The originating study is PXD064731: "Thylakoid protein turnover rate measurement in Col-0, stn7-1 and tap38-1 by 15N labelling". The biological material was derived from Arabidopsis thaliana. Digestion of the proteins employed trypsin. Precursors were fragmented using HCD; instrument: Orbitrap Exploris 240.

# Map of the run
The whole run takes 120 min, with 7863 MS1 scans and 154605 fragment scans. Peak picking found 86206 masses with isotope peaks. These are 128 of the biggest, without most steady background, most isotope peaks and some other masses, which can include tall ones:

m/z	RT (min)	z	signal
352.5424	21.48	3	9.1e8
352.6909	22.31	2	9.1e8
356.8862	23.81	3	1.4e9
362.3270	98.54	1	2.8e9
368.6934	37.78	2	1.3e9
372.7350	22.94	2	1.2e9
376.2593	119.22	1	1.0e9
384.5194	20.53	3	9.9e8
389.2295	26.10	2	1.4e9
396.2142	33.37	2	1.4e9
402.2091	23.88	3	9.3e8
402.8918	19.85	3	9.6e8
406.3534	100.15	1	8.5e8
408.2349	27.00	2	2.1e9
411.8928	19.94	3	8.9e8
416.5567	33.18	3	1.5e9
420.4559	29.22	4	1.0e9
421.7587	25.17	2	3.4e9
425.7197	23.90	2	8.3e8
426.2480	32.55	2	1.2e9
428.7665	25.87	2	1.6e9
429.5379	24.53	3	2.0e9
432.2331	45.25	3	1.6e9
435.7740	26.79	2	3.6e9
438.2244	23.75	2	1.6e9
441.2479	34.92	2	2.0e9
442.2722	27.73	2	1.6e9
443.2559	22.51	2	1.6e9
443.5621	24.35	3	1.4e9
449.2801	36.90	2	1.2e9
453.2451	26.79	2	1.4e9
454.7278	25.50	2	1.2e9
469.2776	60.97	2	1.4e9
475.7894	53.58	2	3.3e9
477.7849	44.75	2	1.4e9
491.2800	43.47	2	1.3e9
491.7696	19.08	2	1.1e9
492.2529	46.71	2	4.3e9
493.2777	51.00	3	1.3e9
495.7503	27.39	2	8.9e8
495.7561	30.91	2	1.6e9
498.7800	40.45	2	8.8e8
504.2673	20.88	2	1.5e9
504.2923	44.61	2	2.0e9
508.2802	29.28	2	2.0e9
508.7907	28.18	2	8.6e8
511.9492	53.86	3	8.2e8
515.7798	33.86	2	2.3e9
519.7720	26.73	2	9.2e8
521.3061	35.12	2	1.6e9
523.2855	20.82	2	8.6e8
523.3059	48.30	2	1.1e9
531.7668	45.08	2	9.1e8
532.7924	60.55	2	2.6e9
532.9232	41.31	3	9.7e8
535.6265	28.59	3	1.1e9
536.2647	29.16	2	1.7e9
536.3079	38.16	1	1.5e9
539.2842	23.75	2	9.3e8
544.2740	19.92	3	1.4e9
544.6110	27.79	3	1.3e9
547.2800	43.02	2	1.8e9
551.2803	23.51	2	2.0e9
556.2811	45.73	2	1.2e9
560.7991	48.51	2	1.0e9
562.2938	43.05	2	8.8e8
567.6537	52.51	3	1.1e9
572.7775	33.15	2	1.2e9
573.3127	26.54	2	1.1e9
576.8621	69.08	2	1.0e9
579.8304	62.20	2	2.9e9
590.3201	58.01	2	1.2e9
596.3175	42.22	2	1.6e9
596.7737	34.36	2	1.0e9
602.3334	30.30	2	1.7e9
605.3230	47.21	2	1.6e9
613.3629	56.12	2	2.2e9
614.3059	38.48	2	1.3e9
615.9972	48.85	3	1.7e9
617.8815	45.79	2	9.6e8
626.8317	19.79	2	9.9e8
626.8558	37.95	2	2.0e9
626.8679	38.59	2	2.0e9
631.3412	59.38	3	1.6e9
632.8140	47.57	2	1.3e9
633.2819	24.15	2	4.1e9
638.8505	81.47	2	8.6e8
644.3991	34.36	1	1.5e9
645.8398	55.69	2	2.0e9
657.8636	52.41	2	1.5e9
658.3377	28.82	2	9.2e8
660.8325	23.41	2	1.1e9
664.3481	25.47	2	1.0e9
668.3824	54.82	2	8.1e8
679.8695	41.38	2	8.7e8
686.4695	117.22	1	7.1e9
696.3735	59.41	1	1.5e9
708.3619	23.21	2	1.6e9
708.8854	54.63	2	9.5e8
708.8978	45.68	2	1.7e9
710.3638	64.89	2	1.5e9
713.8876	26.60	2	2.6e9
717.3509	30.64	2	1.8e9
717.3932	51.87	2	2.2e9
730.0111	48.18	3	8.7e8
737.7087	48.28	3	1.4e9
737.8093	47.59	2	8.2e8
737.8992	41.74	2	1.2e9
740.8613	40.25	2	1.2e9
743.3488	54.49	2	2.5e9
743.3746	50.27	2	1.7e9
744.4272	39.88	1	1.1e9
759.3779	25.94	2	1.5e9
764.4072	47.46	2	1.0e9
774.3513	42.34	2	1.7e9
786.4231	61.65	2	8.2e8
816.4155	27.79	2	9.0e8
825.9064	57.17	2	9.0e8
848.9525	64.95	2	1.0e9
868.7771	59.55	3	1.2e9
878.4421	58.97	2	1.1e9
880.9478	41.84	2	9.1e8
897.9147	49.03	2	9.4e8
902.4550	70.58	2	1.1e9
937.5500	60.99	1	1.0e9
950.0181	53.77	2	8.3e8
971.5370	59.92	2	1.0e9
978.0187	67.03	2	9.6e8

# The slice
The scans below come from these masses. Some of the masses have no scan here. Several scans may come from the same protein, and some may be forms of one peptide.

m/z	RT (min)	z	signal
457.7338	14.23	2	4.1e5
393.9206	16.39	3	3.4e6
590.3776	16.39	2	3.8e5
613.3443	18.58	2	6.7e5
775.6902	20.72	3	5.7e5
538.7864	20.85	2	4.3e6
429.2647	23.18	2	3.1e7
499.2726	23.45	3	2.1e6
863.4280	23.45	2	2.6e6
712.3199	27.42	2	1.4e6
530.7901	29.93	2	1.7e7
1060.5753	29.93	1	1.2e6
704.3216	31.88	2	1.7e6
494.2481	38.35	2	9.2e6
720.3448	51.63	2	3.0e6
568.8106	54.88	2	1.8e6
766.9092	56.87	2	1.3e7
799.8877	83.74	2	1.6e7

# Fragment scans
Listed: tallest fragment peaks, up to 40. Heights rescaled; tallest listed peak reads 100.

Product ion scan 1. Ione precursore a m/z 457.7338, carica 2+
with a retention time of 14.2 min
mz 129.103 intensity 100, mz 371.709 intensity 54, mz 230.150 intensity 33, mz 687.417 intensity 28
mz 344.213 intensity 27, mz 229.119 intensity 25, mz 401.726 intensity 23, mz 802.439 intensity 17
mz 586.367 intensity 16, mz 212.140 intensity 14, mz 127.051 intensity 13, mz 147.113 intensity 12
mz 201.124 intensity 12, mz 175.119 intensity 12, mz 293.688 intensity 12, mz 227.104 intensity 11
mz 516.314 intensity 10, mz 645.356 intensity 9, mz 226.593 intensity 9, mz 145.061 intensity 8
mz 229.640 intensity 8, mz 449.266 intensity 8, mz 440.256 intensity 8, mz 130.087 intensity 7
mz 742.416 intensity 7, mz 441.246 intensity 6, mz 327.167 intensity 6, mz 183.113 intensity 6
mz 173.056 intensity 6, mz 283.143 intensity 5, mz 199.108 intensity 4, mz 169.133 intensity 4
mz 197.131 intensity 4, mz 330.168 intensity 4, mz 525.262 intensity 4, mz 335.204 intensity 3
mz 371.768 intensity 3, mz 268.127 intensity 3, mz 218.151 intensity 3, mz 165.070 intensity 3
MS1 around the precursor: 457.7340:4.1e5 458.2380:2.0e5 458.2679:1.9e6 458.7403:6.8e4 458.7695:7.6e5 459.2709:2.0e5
Marked peaks: 129.103: y1-H2O, 371.709: y7^2, 147.113: y1, 201.124: y2-NH3, 516.314: y5, 645.356: y6, 145.061: a2, 130.087: y1-NH3, 742.416: y7, 173.056: b2, 218.151: y2
Top candidate: GDPEVQAAK
Confidence: near certain
Other candidates: n/a

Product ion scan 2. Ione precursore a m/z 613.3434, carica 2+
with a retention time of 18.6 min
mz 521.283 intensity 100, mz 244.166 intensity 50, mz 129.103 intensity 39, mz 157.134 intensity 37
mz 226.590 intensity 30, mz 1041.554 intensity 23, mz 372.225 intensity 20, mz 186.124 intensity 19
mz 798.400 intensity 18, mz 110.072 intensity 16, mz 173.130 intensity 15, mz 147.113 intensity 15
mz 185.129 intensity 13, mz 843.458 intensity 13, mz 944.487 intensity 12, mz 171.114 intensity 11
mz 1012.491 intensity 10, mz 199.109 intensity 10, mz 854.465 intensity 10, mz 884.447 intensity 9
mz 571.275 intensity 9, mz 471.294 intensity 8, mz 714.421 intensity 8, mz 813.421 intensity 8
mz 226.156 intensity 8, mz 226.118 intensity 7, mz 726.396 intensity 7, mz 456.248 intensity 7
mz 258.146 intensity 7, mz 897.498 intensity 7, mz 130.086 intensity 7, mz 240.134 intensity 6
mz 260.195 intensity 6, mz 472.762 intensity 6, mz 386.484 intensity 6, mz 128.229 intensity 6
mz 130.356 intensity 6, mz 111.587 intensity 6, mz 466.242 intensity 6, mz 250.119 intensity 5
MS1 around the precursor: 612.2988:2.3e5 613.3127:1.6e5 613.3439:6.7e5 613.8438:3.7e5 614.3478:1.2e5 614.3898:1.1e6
Marked peaks: 521.283: y9^2, 244.166: y2, 129.103: y1-H2O, 157.134: a2, 1041.554: y9, 372.225: y3, 147.113: y1, 185.129: b2, 843.458: y7, 171.114: PT-CO internal, 199.109: PT internal, 854.465: b8, 571.275: PTEKD internal, 471.294: y4, 714.421: y6, 226.156: y2-H2O, 226.118: QP internal, 456.248: PTEK internal, 258.146: EK internal, 130.086: y1-NH3, 240.134: EK-H2O internal, 472.762: y8^2
Top candidate: ALPTEKDVQPK
Confidence: near certain
Other candidates: n/a

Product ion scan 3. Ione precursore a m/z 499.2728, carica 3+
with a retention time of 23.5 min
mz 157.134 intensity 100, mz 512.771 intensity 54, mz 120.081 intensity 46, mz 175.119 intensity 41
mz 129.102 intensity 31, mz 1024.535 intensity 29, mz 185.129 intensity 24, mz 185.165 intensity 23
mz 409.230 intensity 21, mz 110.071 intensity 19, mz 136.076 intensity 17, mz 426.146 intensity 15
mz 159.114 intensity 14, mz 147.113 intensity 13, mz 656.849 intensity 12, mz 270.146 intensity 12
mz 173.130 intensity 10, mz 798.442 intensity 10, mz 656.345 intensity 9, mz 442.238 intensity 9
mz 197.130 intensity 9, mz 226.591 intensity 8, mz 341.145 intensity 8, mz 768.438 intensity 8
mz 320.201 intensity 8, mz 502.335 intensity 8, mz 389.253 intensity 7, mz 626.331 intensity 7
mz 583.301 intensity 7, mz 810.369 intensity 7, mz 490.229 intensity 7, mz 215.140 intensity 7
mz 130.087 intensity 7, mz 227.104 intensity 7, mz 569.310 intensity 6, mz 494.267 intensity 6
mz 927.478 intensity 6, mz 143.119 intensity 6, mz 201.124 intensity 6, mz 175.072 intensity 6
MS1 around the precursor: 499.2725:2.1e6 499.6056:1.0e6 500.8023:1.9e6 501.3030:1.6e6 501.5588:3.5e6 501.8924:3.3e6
Marked peaks: 157.134: a2, 512.771: y8^2, 120.081: imm F, 175.119: y1, 1024.535: y8, 185.129: b2, 409.230: y3, 110.071: imm H, 656.849: y11^2 M+1, 173.130: IS-CO internal, 798.442: y6, 656.345: y11^2, 341.145: PEN internal, 227.104: PE internal, 569.310: y9^2, 927.478: y7, 201.124: IS internal, 175.072: SS internal
Top candidate: AISSLPENFKPHR
Confidence: near certain
Other candidates: n/a

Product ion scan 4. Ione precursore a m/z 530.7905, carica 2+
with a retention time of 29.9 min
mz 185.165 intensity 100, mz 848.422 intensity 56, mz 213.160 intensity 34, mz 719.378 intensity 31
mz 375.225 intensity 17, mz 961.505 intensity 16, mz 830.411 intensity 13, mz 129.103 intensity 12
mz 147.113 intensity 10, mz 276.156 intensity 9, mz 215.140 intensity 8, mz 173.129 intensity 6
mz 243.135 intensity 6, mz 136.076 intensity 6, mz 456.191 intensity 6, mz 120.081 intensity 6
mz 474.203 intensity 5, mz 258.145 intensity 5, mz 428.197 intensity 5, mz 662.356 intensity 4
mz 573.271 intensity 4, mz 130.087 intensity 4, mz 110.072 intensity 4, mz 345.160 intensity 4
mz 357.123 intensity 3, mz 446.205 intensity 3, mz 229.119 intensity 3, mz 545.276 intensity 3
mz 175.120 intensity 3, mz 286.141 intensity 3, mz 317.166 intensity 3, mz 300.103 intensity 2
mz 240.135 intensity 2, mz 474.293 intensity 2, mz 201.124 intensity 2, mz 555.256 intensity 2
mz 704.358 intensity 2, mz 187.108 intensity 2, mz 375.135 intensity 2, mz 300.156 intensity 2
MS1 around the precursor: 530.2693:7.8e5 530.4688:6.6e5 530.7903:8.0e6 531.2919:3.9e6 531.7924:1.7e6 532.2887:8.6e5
Marked peaks: 185.165: a2, 848.422: y8, 213.160: b2, 719.378: y7, 375.225: y3, 961.505: y9, 830.411: y8-H2O, 129.103: y1-H2O, 147.113: y1, 276.156: y2, 215.140: LE-CO internal, 243.135: LE internal, 258.145: y2-H2O, 662.356: y6, 130.087: y1-NH3, 345.160: GMGV internal, 229.119: VE internal, 474.293: y4, 201.124: VE-CO internal, 375.135: EGMG internal, 300.156: LEG internal
Top candidate: VLEGMGVVEK
Confidence: near certain
Other candidates: n/a

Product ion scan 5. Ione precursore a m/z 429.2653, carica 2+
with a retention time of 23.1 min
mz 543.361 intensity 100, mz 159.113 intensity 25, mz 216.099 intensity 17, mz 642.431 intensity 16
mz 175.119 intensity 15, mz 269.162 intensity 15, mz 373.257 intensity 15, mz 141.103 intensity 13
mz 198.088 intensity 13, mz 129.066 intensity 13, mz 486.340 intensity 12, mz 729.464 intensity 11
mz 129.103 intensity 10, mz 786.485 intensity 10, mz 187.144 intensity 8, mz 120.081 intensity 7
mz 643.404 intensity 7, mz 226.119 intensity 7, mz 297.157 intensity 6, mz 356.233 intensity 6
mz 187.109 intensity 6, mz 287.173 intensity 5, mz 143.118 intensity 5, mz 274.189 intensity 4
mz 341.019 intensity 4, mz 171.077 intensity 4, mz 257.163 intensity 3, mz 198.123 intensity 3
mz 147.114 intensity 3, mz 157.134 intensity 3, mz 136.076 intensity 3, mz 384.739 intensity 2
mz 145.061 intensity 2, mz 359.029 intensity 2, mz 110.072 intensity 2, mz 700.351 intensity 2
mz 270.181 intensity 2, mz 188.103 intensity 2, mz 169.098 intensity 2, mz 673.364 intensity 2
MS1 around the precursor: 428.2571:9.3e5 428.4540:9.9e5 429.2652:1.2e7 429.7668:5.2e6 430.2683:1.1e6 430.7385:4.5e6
Marked peaks: 543.361: y5, 159.113: SV-CO internal, 216.099: b3, 642.431: y6, 175.119: y1, 373.257: y3, 198.088: b3-H2O, 129.066: b2, 486.340: y4, 729.464: y7, 786.485: y8, 297.157: b4-H2O, 356.233: y3-NH3, 187.109: SV internal, 274.189: y2, 257.163: y2-NH3, 384.739: y8-H2O^2, 145.061: GS internal, 270.181: VGI internal, 188.103: a3, 169.098: SV-H2O internal
Top candidate: AGSVGIVVR
Confidence: near certain
Other candidates: n/a

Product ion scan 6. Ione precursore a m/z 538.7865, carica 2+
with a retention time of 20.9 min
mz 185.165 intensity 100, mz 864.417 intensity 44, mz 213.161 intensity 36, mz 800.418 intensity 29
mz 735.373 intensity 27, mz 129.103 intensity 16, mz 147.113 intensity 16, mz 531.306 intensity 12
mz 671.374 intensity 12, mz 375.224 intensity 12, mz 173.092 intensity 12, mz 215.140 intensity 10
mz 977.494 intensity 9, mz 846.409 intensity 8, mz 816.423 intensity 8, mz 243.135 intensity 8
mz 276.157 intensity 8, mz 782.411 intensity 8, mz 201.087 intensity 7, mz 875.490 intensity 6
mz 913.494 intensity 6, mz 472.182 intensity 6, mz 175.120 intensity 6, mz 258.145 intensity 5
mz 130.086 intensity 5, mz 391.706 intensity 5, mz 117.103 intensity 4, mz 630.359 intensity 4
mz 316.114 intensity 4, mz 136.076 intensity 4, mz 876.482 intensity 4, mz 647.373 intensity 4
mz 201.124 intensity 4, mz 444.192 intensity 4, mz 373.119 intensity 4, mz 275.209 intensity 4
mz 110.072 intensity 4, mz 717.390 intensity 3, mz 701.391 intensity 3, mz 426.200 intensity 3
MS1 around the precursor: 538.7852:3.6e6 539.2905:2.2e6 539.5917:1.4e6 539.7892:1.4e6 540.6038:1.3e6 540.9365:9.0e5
Relative to scan 4, this peptide measures about 15.99 Da heavier. The peaks in common include that scan's b2, y1, y2 and y3. Moved by the same mass: that scan's y7 to 735.373, y8 to 864.417, y9 to 977.494.
Marked peaks: 185.165: a2, 864.417: y8, 213.161: b2, 800.418: y8-CH4SO, 735.373: y7, 129.103: y1-H2O, 147.113: y1, 671.374: y7-CH4SO, 375.224: y3, 215.140: LE-CO internal, 977.494: y9, 846.409: y8-H2O, 243.135: LE internal, 276.157: y2, 258.145: y2-H2O, 130.086: y1-NH3
Top candidate: VLEGM[+15.9949]GVVEK
Confidence: near certain
Other candidates: n/a

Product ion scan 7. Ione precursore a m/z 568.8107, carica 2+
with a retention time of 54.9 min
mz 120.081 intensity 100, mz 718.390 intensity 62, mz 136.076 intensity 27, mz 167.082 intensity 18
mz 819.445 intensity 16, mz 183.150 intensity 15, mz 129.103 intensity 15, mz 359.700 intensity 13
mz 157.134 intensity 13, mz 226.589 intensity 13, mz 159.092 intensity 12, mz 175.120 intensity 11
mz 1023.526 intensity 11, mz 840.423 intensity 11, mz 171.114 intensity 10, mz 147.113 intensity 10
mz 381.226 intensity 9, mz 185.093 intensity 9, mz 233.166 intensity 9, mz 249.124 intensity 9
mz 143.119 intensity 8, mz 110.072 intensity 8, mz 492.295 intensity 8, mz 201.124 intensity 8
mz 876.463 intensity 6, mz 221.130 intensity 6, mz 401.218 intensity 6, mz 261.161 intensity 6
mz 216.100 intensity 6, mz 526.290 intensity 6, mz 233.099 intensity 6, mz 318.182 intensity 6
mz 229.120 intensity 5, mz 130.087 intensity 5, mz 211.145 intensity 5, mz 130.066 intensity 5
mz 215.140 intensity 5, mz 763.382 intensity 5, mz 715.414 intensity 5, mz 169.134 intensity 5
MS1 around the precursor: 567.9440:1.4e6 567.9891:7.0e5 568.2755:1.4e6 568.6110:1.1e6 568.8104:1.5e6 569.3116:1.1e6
Marked peaks: 120.081: imm F, 718.390: y6, 819.445: y7, 359.700: y6^2, 175.120: y1, 1023.526: y9, 171.114: b2, 233.166: FL-CO internal, 249.124: FT internal, 143.119: a2, 492.295: y4, 221.130: FT-CO internal, 401.218: b4-H2O, 261.161: FL internal, 318.182: b3
Top candidate: LGFTPEFLGR
Confidence: near certain
Other candidates: n/a

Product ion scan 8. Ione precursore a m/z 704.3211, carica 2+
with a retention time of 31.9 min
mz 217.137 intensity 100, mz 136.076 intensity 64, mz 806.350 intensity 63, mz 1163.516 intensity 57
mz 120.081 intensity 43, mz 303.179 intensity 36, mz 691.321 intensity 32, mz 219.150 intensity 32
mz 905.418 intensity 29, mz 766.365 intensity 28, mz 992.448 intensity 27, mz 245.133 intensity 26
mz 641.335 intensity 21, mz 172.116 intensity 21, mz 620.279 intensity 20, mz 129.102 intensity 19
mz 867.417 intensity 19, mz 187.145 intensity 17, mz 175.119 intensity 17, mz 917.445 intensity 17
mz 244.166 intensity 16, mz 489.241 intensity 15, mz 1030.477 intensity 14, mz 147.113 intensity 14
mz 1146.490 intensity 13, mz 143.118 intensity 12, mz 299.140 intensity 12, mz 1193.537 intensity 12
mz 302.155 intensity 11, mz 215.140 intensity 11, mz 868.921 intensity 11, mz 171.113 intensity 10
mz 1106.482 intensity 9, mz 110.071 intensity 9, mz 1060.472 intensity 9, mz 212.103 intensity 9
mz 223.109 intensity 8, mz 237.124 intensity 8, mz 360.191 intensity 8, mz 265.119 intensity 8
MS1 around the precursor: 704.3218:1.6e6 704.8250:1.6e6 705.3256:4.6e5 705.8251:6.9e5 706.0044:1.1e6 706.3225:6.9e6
Marked peaks: 217.137: a2, 806.350: y8, 1163.516: y12, 303.179: y3, 691.321: y7, 905.418: y9, 992.448: y10, 245.133: b2, 620.279: y6, 175.119: y1, 489.241: y5, 1146.490: y12-NH3, 143.118: LG-CO internal, 302.155: b3, 171.113: LG internal
Top candidate: MLGNSVDAMADGAR
Confidence: near certain
Other candidates: n/a

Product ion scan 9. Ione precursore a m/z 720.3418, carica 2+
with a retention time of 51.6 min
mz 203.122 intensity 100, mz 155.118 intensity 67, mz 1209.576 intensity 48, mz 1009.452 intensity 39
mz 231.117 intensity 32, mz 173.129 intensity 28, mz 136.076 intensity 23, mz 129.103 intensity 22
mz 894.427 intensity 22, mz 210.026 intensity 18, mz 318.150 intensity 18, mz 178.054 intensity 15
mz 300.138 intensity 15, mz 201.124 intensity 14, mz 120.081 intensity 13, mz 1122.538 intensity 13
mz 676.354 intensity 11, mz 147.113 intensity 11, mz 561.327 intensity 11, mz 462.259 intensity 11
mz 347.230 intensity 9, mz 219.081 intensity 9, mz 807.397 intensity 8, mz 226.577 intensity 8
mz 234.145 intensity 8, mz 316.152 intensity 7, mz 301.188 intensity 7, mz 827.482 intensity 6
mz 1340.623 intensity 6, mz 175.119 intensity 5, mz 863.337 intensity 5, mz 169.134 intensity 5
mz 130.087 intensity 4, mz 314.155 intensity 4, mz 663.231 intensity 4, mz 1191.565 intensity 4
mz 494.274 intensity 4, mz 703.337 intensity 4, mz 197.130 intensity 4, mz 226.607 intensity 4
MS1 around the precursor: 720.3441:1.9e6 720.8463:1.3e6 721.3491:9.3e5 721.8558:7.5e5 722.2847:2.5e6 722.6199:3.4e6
Marked peaks: 203.122: a2, 1209.576: y11, 1009.452: y9, 231.117: b2, 173.129: SL-CO internal, 129.103: y1-H2O, 894.427: y8, 318.150: b3, 300.138: b3-H2O, 201.124: SL internal, 1122.538: y10, 676.354: y6, 147.113: y1, 561.327: y5, 462.259: y4, 347.230: y3, 219.081: MS internal, 807.397: y7, 234.145: y2, 316.152: SLD internal, 1340.623: y12, 130.087: y1-NH3, 1191.565: y11-H2O
Top candidate: VMSLDSMDVDLSK
Confidence: near certain
Other candidates: n/a

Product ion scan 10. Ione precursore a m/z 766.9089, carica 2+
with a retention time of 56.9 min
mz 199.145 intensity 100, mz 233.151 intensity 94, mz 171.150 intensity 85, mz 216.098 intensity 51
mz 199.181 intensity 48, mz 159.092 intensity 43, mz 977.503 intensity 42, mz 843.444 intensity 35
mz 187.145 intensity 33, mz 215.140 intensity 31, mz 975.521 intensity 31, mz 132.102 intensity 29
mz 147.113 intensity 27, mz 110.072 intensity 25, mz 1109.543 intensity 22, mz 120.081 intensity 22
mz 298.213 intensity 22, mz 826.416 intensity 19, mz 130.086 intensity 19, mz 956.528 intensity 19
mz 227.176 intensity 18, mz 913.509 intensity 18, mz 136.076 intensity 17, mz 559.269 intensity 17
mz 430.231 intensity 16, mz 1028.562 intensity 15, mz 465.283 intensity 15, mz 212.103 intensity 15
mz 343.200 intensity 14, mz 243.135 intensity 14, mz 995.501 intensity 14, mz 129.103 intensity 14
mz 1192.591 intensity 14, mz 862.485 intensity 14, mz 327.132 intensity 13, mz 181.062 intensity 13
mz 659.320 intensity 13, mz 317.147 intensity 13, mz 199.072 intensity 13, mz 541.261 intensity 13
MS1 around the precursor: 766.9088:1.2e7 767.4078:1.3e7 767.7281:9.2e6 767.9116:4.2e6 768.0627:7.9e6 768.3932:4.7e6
Marked peaks: 199.145: b2, 233.151: y2, 171.150: a2, 216.098: TN internal, 199.181: LI-CO internal, 843.444: b8, 215.140: y2-H2O, 132.102: y1, 298.213: b3, 826.416: b8-NH3, 956.528: b9, 227.176: LI internal, 559.269: y5-H2O, 430.231: y4-H2O, 343.200: y3-H2O, 243.135: IE internal, 317.147: SQT internal
Top candidate: VVVTNC[+57.0215]GLIESQTL
Confidence: very likely
Other candidates: n/a

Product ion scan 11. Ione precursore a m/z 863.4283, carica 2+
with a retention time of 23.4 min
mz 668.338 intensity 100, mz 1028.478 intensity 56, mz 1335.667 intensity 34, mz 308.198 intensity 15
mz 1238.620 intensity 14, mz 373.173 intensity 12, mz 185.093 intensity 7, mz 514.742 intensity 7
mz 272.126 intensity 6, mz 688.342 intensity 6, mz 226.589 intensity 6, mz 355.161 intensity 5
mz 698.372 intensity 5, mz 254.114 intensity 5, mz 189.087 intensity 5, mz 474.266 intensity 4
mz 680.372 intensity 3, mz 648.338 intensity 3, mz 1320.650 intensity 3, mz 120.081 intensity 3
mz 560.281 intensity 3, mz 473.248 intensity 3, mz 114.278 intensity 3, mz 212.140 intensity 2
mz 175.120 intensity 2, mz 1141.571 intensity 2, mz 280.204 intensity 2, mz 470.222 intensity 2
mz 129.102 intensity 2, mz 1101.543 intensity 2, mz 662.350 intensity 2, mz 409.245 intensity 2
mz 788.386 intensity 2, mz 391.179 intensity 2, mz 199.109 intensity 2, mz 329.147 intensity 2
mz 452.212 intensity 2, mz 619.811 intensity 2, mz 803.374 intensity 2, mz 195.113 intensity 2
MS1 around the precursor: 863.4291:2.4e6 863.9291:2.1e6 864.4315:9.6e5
Marked peaks: 668.338: y12^2, 1028.478: y9, 1335.667: y12, 308.198: PPI internal, 1238.620: y11, 373.173: b4-H2O, 185.093: SP internal, 514.742: y9^2, 272.126: b3-H2O, 688.342: y6, 698.372: b7, 189.087: b2, 648.338: PPIPQD internal, 560.281: y5, 473.248: y4, 175.120: y1, 1141.571: y10, 470.222: b5-H2O, 409.245: TPPI internal, 391.179: b4, 199.109: TP internal, 619.811: y11^2, 803.374: y7, 195.113: PP internal
Top candidate: TSTTPPIPQDQSPNSR
Confidence: near certain
Other candidates: n/a

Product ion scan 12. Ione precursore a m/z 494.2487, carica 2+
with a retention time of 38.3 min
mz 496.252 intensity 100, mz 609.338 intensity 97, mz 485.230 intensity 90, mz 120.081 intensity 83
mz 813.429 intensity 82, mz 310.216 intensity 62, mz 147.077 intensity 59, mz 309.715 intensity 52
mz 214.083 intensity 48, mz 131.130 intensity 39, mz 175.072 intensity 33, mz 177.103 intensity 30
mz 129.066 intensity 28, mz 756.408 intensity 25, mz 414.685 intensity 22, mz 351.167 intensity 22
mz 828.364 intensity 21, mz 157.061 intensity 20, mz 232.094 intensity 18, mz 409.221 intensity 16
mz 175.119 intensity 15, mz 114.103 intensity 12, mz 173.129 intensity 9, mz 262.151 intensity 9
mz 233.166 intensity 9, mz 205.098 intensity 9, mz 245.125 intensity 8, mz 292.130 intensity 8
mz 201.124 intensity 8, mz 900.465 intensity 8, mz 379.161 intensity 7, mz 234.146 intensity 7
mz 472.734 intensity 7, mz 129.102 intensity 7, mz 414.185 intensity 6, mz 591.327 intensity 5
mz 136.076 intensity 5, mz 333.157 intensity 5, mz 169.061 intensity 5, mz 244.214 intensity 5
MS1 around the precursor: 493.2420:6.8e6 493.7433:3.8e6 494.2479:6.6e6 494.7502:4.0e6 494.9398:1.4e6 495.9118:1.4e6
Marked peaks: 496.252: y4, 609.338: y5, 120.081: imm F, 813.429: y7, 147.077: a2, 214.083: b3-H2O, 175.072: b2, 177.103: GF-CO internal, 756.408: y6, 351.167: a4, 157.061: b2-H2O, 232.094: b3, 409.221: y3, 175.119: y1, 173.129: LS-CO internal, 262.151: y2, 205.098: GF internal, 245.125: y2-NH3, 292.130: SGF internal, 201.124: LS internal, 900.465: y8, 379.161: b4, 591.327: y5-H2O
Top candidate: SSGFLSFSR
Confidence: near certain
Other candidates: n/a

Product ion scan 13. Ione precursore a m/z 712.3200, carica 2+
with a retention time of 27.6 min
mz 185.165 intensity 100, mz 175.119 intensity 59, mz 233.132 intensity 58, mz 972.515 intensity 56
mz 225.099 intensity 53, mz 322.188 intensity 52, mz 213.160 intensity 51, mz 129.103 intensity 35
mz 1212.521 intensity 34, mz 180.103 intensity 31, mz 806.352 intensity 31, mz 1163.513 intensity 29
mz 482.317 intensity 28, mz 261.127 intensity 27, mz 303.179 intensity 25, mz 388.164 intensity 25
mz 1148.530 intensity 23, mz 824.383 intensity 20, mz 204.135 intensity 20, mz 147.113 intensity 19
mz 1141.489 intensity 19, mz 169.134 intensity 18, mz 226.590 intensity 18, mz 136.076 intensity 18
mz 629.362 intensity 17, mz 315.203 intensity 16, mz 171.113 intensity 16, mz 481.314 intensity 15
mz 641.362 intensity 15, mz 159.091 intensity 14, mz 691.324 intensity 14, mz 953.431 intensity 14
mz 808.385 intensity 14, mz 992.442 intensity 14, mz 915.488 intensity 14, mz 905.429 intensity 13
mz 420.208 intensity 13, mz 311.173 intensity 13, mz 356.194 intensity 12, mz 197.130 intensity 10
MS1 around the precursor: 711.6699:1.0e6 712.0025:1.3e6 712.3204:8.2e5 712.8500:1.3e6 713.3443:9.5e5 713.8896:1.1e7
Compared with scan 8, the neutral mass is about 16.00 Da heavier. Recurring here: that scan's y1, y3, y7, y8, y9, y10 and y12. Moved by the same mass: scan 8's b2 to 261.127.
Marked peaks: 175.119: y1, 233.132: a2, 806.352: y8, 1163.513: y12, 261.127: b2, 303.179: y3, 691.324: y7, 992.442: y10, 905.429: y9, 197.130: b2-CH4SO
Top candidate: M[+15.9949]LGNSVDAMADGAR
Confidence: near certain
Other candidates: n/a

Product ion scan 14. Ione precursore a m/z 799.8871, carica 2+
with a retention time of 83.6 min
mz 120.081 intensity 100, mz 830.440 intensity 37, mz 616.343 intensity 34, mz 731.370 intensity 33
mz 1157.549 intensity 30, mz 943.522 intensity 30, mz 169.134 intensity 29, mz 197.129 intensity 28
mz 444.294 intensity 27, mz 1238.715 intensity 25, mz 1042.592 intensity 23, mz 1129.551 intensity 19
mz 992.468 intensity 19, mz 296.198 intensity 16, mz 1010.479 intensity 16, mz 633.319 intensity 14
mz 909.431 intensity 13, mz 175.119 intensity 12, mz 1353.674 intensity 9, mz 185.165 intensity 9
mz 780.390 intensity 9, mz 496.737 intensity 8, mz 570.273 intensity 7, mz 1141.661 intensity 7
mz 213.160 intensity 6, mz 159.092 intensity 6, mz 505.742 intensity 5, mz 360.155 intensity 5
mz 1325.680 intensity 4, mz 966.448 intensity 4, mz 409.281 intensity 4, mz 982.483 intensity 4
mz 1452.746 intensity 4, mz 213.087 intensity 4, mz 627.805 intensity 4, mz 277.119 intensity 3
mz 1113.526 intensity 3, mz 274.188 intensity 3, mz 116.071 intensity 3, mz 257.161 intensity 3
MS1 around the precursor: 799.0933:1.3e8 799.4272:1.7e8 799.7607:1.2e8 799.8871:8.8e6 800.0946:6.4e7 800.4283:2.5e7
Marked peaks: 120.081: imm F, 175.119: y1
Top candidate: AFEGISSYGAGRGGNR
Confidence: long shot
Other candidates: DLALYGFTEADLDR (long shot)

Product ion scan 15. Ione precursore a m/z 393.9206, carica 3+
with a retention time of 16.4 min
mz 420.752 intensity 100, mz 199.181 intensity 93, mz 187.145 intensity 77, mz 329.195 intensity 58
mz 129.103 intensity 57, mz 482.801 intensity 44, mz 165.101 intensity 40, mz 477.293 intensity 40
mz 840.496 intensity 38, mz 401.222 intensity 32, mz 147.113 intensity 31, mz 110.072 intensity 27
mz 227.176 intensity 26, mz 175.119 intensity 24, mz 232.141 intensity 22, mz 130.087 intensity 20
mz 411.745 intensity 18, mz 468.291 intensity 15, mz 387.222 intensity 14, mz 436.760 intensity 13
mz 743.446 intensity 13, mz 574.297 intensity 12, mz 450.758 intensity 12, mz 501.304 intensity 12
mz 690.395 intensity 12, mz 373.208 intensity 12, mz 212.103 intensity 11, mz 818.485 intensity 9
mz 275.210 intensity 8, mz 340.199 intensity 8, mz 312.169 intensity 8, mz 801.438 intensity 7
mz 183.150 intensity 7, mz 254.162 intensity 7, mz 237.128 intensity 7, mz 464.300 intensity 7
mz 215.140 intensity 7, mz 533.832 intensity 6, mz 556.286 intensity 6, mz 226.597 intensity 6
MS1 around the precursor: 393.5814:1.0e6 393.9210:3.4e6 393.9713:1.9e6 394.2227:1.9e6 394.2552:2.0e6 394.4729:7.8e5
Marked peaks: 420.752: y7^2, 199.181: a2, 129.103: y1-H2O, 477.293: y8^2, 840.496: y7, 147.113: y1, 227.176: b2, 130.087: y1-NH3, 411.745: y7-H2O^2, 468.291: y8-H2O^2, 743.446: y6, 501.304: y4, 373.208: y3, 212.103: PN internal, 340.199: PNK internal, 533.832: y9^2
Top candidate: IILPNKKPEK
Confidence: near certain
Other candidates: n/a

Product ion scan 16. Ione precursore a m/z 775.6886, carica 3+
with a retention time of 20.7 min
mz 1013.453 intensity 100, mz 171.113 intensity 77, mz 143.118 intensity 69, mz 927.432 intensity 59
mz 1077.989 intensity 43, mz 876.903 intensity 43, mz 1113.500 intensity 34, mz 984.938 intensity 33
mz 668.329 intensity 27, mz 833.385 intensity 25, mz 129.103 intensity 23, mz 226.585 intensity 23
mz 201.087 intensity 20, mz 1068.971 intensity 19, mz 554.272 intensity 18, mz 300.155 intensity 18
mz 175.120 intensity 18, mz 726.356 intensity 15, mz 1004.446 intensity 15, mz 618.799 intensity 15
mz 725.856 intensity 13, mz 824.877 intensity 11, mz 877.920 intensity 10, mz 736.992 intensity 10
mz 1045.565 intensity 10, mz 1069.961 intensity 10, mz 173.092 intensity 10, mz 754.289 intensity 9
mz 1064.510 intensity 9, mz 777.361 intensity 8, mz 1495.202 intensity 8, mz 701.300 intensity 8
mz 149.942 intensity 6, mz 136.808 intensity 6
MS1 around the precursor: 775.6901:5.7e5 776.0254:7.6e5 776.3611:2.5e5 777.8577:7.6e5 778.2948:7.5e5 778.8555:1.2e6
Marked peaks: 1013.453: y19^2, 171.113: b2, 143.118: a2, 927.432: y17^2, 1077.989: y20^2, 876.903: y16^2, 1113.500: y21^2, 984.938: y18^2, 668.329: y12^2, 833.385: y15^2, 201.087: AE internal, 1068.971: y20-H2O^2, 554.272: y10^2, 300.155: b3, 175.120: y1, 726.356: y13^2 M+1, 1004.446: y19-H2O^2, 618.799: y11^2, 725.856: y13^2, 824.877: y15-NH3^2, 173.092: AE-CO internal
Top candidate: VAEGDTSNTDVEGDRDTTSSIR
Confidence: near certain
Other candidates: n/a

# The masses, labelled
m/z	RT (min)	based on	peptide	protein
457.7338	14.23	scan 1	GDPEVQAAK	CGL160
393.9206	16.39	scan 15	IILPNKKPEK	CGL160
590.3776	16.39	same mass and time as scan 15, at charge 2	IILPNKKPEK	CGL160
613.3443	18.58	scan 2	ALPTEKDVQPK	RPL18AB
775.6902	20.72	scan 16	VAEGDTSNTDVEGDRDTTSSIR	At2g32040
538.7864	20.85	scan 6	VLEGM[+15.9949]GVVEK	CYP26-2
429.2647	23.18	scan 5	AGSVGIVVR	CYP26-2
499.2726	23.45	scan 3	AISSLPENFKPHR	2-oxoglutarate dehydrogenase, mitochondrial (F4IWV2)
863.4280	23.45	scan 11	TSTTPPIPQDQSPNSR	CGL160
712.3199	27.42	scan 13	M[+15.9949]LGNSVDAMADGAR	CGL160
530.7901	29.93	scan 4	VLEGMGVVEK	CYP26-2
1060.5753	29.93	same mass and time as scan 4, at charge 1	VLEGMGVVEK	CYP26-2
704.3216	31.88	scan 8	MLGNSVDAMADGAR	CGL160
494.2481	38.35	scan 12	SSGFLSFSR	CGL160
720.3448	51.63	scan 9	VMSLDSMDVDLSK	CGL160
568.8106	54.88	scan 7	LGFTPEFLGR	At2g32040
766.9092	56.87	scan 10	VVVTNC[+57.0215]GLIESQTL	CYP26-2
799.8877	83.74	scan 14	AFEGISSYGAGRGGNR (only a guess)	-

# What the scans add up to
- Scans 1, 8, 9, 11, 12, 13 and 15: 6 peptides of Protein CONSERVED ONLY IN THE GREEN LINEAGE 160, chloroplastic (CGL160, O82279). These scans cover residues 10-25, 30-39, 106-127, 196-204 and 256-269 of its 350 residues.
- Scans 4, 5, 6 and 10: 3 peptides of Peptidyl-prolyl cis-trans isomerase CYP26-2, chloroplastic (CYP26-2, F4HTT6). These scans cover residues 192-200, 254-263 and 304-317 of its 317 residues.
- Scans 7 and 16: 2 peptides of Folate-biopterin transporter 1, chloroplastic (At2g32040, Q9SKZ5). These scans cover residues 79-100 and 378-387 of its 560 residues.